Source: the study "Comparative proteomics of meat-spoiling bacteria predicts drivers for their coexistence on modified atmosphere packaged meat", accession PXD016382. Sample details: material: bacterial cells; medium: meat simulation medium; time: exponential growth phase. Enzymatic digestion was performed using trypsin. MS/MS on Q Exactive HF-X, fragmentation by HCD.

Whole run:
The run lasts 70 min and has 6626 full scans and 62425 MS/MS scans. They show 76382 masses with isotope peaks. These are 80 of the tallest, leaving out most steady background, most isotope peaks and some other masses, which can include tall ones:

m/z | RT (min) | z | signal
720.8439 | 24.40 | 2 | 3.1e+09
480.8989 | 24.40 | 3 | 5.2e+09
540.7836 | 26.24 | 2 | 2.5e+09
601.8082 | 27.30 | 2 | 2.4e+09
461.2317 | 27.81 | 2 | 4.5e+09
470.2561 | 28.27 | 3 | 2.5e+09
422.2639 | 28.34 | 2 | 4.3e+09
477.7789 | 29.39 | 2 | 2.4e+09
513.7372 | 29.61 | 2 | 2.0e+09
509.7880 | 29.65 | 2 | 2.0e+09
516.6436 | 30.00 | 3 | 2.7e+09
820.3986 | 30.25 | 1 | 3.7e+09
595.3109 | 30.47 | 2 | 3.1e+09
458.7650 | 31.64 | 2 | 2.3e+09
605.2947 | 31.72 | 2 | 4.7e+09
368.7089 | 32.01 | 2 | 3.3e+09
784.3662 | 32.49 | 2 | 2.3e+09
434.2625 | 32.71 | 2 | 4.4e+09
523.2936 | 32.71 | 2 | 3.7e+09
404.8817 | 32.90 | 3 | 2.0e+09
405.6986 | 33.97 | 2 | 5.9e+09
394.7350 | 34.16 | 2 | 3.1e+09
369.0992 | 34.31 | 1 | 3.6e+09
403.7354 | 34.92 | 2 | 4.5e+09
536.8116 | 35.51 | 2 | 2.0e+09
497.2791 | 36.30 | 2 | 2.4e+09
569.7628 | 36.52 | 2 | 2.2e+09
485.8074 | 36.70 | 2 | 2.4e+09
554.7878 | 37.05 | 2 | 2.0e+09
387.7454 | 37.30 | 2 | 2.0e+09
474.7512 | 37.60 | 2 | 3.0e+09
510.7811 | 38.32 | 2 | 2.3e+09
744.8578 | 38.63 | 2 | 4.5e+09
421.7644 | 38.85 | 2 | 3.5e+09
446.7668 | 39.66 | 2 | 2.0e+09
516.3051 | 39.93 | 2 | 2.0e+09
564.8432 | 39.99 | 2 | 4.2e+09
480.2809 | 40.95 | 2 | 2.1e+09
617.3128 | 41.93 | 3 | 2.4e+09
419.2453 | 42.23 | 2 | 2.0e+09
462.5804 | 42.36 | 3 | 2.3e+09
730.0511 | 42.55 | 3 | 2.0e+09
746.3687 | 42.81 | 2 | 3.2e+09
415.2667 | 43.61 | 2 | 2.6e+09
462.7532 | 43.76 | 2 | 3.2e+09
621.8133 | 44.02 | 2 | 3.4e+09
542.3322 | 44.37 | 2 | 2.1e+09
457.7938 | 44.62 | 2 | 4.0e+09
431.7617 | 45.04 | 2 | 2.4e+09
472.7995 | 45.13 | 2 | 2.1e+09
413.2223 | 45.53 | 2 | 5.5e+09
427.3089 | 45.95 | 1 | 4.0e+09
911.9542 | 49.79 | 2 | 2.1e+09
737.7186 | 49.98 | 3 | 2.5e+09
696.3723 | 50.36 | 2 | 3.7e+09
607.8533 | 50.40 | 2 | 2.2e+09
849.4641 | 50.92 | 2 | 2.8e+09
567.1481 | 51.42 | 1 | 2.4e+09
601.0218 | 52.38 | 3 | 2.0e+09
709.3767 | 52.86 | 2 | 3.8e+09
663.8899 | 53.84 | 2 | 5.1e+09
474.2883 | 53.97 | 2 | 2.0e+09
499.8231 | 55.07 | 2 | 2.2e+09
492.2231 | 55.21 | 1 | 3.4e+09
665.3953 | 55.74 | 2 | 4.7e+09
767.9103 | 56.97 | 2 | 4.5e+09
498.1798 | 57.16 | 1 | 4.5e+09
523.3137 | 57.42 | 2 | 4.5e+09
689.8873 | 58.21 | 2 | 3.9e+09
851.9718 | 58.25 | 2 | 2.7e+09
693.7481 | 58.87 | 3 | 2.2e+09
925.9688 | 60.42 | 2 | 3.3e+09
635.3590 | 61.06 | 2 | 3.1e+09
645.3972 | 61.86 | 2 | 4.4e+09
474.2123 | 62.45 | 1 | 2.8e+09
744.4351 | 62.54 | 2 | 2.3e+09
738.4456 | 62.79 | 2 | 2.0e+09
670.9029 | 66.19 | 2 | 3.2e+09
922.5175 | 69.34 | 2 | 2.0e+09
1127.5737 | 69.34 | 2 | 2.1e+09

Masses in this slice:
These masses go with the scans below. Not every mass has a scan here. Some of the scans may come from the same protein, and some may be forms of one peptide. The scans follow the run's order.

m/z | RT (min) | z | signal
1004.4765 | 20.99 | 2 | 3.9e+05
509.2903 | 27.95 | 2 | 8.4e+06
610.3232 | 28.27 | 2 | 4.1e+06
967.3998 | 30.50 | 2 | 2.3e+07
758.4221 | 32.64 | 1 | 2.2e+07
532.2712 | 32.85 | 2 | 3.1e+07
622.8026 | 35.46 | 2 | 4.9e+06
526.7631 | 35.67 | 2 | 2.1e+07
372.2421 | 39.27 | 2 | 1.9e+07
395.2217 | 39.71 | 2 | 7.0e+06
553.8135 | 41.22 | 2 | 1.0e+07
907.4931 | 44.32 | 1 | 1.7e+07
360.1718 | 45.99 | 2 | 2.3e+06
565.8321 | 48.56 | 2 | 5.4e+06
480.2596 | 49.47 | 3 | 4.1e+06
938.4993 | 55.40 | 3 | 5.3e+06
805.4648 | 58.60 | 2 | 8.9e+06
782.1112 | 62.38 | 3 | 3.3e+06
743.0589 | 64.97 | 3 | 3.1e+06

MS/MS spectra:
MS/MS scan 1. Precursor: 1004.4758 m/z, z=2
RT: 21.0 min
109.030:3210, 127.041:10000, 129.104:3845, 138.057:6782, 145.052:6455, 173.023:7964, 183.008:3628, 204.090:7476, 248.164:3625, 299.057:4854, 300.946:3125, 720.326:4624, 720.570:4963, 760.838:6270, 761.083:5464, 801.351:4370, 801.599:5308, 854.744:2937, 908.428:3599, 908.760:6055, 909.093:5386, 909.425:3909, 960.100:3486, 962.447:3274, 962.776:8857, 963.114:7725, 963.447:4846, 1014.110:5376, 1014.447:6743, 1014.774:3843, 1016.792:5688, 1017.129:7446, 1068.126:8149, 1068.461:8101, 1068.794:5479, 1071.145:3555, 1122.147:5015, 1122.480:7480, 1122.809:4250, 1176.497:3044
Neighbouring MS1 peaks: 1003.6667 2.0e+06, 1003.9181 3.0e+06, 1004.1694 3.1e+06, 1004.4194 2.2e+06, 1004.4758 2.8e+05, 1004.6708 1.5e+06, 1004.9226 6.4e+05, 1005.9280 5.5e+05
Annotation: no assignments
Candidates: no reliable match

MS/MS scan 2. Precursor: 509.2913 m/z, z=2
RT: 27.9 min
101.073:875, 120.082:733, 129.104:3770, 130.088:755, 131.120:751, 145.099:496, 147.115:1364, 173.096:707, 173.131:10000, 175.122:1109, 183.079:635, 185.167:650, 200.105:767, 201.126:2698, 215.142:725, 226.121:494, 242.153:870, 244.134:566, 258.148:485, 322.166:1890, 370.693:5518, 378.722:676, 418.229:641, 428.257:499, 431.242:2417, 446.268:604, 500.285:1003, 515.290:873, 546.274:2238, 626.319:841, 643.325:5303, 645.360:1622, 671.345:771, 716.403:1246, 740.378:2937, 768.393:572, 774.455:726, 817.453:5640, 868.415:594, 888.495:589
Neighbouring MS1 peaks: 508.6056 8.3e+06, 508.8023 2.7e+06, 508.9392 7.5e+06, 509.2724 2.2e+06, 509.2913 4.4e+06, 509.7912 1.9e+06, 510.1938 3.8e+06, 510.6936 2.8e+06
Annotation: 147.115 y1, 645.360 y6, 716.403 y7, 817.453 y8, 201.126 b2, 129.104 y1-H2O, 130.088 y1-NH3, 258.148 y2-H2O, 173.131 a2, 500.285 precursor-H2O(2+), 101.073 immonium Q
Candidates:
- TVTAVQAAEK, 99%

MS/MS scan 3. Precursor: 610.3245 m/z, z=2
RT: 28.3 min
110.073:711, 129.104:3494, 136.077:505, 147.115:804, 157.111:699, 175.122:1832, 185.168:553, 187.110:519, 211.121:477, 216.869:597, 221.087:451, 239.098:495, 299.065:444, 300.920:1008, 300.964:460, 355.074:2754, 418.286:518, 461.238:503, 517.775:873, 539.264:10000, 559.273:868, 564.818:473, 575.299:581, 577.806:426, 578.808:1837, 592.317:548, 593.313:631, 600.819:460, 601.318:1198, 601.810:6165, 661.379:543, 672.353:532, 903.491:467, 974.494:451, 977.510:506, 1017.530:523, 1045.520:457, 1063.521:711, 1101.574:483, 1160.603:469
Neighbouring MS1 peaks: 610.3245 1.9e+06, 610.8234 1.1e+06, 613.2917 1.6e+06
Annotation: 175.122 y1, 461.238 y4, 661.379 y6, 903.491 y8, 1063.521 y9, 559.273 b4, 672.353 b5, 974.494 b8, 1045.520 b9, 157.111 y1-H2O, 601.318 precursor-H2O(2+), 601.810 precursor-NH3(2+)
Candidates:
- RC[Carbamidomethyl]IELSQSAR, 99%

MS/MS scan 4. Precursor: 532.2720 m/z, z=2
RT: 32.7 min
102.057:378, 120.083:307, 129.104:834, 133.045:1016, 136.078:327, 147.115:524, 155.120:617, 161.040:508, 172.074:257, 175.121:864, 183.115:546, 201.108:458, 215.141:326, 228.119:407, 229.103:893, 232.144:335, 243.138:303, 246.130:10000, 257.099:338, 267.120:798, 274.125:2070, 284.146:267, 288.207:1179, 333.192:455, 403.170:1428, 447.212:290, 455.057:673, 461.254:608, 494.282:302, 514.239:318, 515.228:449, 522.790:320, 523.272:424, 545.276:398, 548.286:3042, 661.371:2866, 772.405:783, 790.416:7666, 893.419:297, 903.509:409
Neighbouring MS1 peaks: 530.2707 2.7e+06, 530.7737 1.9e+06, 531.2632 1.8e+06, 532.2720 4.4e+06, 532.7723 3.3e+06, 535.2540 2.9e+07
Relative to scan 3, the neutral mass is about 156.10 Da lighter. Recurring here: scan 3's y1, y6 and y8. Moved by the same mass: scan 3's b4 to 403.170 (b3 here).
Annotation: 175.121 y1, 333.192 y3, 461.254 y4, 548.286 y5, 661.371 y6, 790.416 y7, 903.509 y8, 274.125 b2, 403.170 b3, 772.405 y7-H2O, 133.045 a1, 246.130 a2, 215.141 int. IE-CO, 243.138 int. IE, 102.057 immonium E
Candidates:
- C[Carbamidomethyl]IELSQSAR, 99%

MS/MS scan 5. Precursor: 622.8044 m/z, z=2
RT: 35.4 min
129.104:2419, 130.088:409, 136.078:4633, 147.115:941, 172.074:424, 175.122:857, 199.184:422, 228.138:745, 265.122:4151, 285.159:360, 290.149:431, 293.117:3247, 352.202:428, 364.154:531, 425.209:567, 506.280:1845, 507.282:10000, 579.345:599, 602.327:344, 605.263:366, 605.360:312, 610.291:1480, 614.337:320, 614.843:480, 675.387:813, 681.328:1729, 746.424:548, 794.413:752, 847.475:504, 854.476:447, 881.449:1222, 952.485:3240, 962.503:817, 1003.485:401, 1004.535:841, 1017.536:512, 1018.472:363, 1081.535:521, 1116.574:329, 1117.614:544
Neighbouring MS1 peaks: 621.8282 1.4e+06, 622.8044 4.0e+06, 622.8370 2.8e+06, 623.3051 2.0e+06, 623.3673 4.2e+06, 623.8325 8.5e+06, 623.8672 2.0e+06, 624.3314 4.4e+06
Annotation: 147.115 y1, 425.209 y3, 610.291 y5, 681.328 y6, 794.413 y7, 881.449 y8, 952.485 y9, 1081.535 y10, 293.117 b2, 364.154 b3, 129.104 y1-H2O, 130.088 y1-NH3, 265.122 a2, 136.078 immonium Y
Candidates:
- YEASLAGQYDK, 99%

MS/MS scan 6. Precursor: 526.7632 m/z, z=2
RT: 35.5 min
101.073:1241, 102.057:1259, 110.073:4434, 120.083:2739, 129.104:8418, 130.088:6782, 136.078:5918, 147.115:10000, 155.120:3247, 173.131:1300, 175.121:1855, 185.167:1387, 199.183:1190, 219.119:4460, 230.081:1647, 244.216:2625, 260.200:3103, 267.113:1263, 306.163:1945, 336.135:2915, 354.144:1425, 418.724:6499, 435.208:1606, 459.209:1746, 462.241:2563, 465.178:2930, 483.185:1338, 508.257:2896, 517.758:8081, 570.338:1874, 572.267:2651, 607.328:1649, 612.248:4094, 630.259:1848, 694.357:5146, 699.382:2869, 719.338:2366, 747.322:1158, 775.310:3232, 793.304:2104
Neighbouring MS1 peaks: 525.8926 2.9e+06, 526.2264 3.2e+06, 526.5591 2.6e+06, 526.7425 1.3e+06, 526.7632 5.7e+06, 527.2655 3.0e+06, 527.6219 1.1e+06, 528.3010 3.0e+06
Annotation: 147.115 y1, 260.200 y2, 570.338 y4, 699.382 y5, 418.724 y6(2+), 462.241 y7(2+), 354.144 b3, 483.185 b4, 630.259 b5, 129.104 y1-H2O, 130.088 y1-NH3, 336.135 b3-H2O, 465.178 b4-H2O, 612.248 b5-H2O, 775.310 b6-H2O, 102.057 a1, 517.758 precursor-H2O(2+), 267.113 int. HE, 110.073 immonium H, 120.083 immonium F, 136.078 immonium Y
Candidates:
- ESHEFYLK, 99%

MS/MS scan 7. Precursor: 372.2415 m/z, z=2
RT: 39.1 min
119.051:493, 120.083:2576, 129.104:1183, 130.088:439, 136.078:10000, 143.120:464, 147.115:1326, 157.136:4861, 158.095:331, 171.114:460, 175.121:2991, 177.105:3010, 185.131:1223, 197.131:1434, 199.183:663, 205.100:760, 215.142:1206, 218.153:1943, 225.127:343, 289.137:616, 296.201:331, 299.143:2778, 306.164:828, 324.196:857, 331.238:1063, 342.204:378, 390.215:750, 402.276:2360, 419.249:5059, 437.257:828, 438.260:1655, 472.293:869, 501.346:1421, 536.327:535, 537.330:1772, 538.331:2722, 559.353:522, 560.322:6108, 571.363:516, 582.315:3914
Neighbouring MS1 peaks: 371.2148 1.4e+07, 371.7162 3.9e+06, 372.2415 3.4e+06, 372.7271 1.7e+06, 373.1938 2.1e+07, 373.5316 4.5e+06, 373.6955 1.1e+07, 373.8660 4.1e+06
Annotation: 147.115 y1, 218.153 y2, 331.238 y3, 402.276 y4, 501.346 y5, 342.204 b3, 129.104 y1-H2O, 130.088 y1-NH3, 225.127 b2-H2O, 324.196 b3-H2O, 215.142 a2
Candidates:
- ELVALAK, 85%

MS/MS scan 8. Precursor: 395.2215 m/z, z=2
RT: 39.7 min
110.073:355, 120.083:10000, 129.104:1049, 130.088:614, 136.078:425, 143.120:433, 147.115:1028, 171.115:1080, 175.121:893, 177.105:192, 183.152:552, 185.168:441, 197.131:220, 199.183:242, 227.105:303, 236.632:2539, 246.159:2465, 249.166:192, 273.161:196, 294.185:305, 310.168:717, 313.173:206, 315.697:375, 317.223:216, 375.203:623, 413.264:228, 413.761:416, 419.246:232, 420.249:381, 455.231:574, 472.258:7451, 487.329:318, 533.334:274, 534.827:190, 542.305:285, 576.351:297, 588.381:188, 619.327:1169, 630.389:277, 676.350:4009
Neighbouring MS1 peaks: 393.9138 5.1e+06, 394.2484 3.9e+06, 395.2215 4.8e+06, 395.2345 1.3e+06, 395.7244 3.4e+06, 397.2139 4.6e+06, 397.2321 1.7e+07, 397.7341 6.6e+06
Annotation: 175.121 y1, 246.159 y2, 375.203 y3, 472.258 y4, 236.632 y4(2+), 619.327 y5, 310.168 y5(2+), 676.350 y6, 171.115 b2, 455.231 y4-NH3, 143.120 a2, 227.105 int. PE, 120.083 immonium F
Candidates:
- LGFPEAR, 99%

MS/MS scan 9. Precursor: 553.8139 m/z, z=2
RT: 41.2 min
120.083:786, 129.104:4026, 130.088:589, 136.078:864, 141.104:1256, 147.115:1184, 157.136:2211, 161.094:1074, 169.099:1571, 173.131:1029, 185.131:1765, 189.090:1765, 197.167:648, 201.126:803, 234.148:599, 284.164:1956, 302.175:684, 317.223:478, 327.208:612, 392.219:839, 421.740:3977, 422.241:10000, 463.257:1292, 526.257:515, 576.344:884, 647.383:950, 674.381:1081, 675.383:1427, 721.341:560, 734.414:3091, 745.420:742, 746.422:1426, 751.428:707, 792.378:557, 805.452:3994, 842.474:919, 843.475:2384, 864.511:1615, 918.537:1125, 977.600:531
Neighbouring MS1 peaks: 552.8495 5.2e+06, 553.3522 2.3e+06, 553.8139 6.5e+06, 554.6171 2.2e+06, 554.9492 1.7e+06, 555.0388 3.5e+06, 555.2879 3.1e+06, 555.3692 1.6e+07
Annotation: 147.115 y1, 392.219 y4, 463.257 y5, 576.344 y6, 647.383 y7, 734.414 y8, 805.452 y9, 918.537 y10, 189.090 b2, 302.175 b3, 129.104 y1-H2O, 130.088 y1-NH3, 284.164 b3-H2O, 161.094 a2
Candidates:
- TSIASAIAGSTK, 99%

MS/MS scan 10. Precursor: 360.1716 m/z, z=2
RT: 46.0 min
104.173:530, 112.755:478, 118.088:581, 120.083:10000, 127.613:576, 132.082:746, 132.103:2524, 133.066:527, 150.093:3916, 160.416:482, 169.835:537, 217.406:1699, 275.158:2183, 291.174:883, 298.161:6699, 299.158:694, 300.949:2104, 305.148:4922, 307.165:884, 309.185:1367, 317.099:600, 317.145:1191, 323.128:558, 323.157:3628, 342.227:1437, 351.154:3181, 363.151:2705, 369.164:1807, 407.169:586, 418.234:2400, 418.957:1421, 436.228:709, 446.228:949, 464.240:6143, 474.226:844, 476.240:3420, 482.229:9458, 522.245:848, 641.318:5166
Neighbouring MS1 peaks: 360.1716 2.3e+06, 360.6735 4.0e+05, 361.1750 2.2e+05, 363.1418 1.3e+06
Annotation: no assignments
Candidates: no reliable match

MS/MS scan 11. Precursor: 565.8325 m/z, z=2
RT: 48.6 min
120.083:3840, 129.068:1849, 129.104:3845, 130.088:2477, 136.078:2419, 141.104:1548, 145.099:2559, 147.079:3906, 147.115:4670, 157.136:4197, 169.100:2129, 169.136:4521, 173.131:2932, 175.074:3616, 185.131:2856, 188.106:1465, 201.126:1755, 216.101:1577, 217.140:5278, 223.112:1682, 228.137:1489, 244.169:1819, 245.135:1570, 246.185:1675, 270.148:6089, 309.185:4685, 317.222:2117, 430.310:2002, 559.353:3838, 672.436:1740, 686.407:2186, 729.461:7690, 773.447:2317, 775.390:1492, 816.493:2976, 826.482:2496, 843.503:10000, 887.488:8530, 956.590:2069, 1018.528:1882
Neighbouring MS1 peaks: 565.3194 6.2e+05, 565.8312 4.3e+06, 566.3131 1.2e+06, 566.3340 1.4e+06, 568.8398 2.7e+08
Annotation: 147.115 y1, 246.185 y2, 317.222 y3, 430.310 y4, 559.353 y5, 672.436 y6, 729.461 y7, 843.503 y8, 956.590 y9, 175.074 b2, 129.104 y1-H2O, 130.088 y1-NH3, 826.482 y8-NH3, 270.148 b3-H2O, 147.079 a2, 157.136 int. LA-CO, 173.131 int. SL-CO, 185.131 int. LA, 201.126 int. SL, 228.137 int. LN
Candidates:
- SSLNGLELAVK, 99%

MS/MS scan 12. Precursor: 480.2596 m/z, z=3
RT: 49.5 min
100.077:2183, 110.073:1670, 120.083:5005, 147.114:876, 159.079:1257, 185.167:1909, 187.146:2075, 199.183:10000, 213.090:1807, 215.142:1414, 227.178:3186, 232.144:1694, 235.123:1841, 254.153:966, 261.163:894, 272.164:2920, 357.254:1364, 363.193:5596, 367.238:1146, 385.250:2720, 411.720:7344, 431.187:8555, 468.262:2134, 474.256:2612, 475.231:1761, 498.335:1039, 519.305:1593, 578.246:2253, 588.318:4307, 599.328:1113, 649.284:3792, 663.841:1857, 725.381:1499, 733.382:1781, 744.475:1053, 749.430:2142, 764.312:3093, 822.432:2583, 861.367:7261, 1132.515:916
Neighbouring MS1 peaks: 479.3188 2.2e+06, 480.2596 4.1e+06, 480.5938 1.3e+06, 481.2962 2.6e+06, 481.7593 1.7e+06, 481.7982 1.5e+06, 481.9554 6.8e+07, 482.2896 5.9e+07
Annotation: 232.144 y2, 475.231 y4, 588.318 y5, 725.381 y6, 363.193 y6(2+), 822.432 y7, 411.720 y7(2+), 468.262 y8(2+), 599.328 b5-H2O, 474.256 precursor-H2O(3+), 110.073 immonium H, 120.083 immonium F
Candidates:
- QDFLLPHLENGR, 99%

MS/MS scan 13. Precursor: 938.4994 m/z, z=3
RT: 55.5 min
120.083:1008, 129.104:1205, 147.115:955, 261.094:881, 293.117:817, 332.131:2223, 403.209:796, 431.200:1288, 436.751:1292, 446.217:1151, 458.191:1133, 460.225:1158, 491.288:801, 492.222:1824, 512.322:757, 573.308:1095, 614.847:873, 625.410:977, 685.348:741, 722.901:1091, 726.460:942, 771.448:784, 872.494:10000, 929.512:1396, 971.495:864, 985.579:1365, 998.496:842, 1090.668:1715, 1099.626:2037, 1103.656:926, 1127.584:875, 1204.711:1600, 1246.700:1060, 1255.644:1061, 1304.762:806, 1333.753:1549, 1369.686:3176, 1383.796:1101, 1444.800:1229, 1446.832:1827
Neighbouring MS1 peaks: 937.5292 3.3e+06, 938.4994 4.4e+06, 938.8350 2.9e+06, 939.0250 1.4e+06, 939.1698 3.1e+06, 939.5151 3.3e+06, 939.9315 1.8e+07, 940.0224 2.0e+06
Annotation: 872.494 y8, 436.751 y8(2+), 985.579 y9, 1099.626 y10, 1246.700 y11, 1444.800 y13, 722.901 y13(2+), 512.322 b4, 625.410 b5, 726.460 b6, 1127.584 b10, 1255.644 b11, 1369.686 b12, 685.348 b12(2+), 971.495 b17(2+), 614.847 y11-H2O(2+), 460.225 int. NPTF, 573.308 int. PTFNL, 120.083 immonium F
Candidates:
- RLLELTGDNDQNPTFNLPSSEIIAR, 90%

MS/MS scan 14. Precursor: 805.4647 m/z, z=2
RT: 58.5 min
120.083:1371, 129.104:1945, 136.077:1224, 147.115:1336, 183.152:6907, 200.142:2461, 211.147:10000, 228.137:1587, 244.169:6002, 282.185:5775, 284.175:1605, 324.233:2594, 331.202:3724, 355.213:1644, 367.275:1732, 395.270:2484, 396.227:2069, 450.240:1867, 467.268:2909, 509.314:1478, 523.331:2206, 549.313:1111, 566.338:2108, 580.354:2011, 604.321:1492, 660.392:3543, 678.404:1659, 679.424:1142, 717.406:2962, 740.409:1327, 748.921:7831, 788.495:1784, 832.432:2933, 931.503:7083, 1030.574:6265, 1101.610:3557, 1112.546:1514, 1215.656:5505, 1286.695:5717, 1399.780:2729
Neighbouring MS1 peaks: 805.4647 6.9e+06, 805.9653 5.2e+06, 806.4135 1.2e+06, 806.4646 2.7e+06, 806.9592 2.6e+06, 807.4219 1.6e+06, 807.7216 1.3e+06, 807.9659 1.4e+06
Annotation: 147.115 y1, 244.169 y2, 331.202 y3, 604.321 y5, 717.406 y6, 832.432 y7, 931.503 y8, 1030.574 y9, 1101.610 y10, 1215.656 y11, 1286.695 y12, 1399.780 y13, 748.921 y14(2+), 211.147 b2, 324.233 b3, 395.270 b4, 509.314 b5, 580.354 b6, 679.424 b7, 129.104 y1-H2O, 740.409 y14-NH3(2+), 183.152 a2, 367.275 a4, 282.185 int. PLA, 396.227 int. PLAN, 467.268 int. PLANA, 566.338 int. PLANAV
Candidates:
- IPLANAVVDLC[Carbamidomethyl]LSPK, 99%

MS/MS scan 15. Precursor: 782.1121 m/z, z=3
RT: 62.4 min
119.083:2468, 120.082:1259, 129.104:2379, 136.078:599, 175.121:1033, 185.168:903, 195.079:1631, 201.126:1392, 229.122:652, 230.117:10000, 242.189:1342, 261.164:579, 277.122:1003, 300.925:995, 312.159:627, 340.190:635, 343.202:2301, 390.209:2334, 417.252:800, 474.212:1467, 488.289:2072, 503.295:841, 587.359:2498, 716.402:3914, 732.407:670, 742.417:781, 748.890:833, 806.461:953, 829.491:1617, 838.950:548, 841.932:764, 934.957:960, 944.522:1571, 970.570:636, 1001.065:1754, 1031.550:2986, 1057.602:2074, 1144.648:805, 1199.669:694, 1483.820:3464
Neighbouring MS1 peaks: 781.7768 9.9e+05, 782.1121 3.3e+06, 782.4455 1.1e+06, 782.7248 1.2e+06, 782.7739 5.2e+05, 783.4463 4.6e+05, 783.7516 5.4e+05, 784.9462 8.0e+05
Annotation: 175.121 y1, 417.252 y3, 488.289 y4, 587.359 y5, 716.402 y6, 829.491 y7, 944.522 y8, 1031.550 y9, 1144.648 y10, 1483.820 y13, 742.417 y13(2+), 806.461 y14(2+), 1001.065 y17(2+), 1057.602 y18(2+), 230.117 b2, 343.202 b3, 732.407 b6, 1199.669 b10, 201.126 int. IS, 229.122 int. DI, 242.189 int. LK, 261.164 int. IF, 277.122 int. FE, 340.190 int. PLE, 390.209 int. IFE, 503.295 int. IFEL, 120.082 immonium F
Candidates:
- TQIFELKPLEISDIEVAIER selected as M+1, 99%

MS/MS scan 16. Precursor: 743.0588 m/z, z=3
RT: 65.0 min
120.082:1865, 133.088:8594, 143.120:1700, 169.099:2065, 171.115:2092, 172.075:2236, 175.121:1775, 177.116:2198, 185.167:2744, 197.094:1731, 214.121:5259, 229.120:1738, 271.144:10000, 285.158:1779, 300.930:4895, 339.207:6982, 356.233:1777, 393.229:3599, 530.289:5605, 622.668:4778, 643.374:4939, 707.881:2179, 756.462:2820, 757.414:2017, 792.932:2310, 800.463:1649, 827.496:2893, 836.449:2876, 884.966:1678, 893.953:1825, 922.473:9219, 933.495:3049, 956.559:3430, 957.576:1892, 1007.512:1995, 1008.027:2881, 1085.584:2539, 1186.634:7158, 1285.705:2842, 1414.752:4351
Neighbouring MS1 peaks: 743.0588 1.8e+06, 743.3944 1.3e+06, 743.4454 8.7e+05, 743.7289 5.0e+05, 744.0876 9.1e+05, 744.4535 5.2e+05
Annotation: 175.121 y1, 393.229 y3, 530.289 y4, 643.374 y5, 756.462 y6, 827.496 y7, 1085.584 y9, 1186.634 y10, 1285.705 y11, 1414.752 y12, 707.881 y12(2+), 757.414 y13(2+), 792.932 y14(2+), 836.449 y15(2+), 893.953 y16(2+), 922.473 y17(2+), 214.121 b2, 271.144 b3, 884.966 y16-H2O(2+), 197.094 b2-NH3, 143.120 int. GL-CO, 171.115 int. GL, 172.075 int. NG, 229.120 int. VE, 285.158 int. NGL, 120.082 immonium F
Candidates:
- VNGLGDSAVEVTEEALLHFAR, 99%

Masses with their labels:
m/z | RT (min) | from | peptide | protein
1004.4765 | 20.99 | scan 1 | unknown | -
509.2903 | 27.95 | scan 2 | TVTAVQAAEK | Replication-associated recombination protein A (A0AAW9JXB9)
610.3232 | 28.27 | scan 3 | RC[Carbamidomethyl]IELSQSAR | Nucleoside deaminase (A0AAW9JNT4)
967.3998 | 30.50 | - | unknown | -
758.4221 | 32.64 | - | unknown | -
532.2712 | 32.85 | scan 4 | C[Carbamidomethyl]IELSQSAR | Nucleoside deaminase (A0AAW9JNT4)
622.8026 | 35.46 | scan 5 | YEASLAGQYDK | Replication-associated recombination protein A (A0AAW9JXB9)
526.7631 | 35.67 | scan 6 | ESHEFYLK | Nucleoside deaminase (A0AAW9JNT4)
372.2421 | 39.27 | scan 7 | ELVALAK | -
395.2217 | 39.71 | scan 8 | LGFPEAR | Replication-associated recombination protein A (A0AAW9JXB9)
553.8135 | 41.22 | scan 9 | TSIASAIAGSTK | Replication-associated recombination protein A (A0AAW9JXB9)
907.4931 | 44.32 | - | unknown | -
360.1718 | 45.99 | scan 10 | unknown | -
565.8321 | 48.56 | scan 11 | SSLNGLELAVK | Replication-associated recombination protein A (A0AAW9JXB9)
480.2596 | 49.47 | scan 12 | QDFLLPHLENGR | Replication-associated recombination protein A (A0AAW9JXB9)
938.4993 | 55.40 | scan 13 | RLLELTGDNDQNPTFNLPSSEIIAR | Nucleoside deaminase (A0AAW9JNT4)
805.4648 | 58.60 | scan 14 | IPLANAVVDLC[Carbamidomethyl]LSPK | Replication-associated recombination protein A (A0AAW9JXB9)
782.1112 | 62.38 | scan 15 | TQIFELKPLEISDIEVAIER selected as M+1 | Replication-associated recombination protein A (A0AAW9JXB9)
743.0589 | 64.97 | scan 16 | VNGLGDSAVEVTEEALLHFAR | Replication-associated recombination protein A (A0AAW9JXB9)

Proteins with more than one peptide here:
- Scans 2, 5, 8, 9, 11, 12, 14, 15 and 16: 9 peptides of Replication-associated recombination protein A (RAK27_16415, A0AAW9JXB9). These scans cover residues 53-64, 108-119, 142-161, 167-187, 195-205, 298-329 and 407-417 of its 425 residues.
- Scans 3, 4, 6 and 13: 4 peptides of Nucleoside deaminase (RAK27_05565, A0AAW9JNT4). These scans cover residues 7-24 and 112-136 of its 163 residues.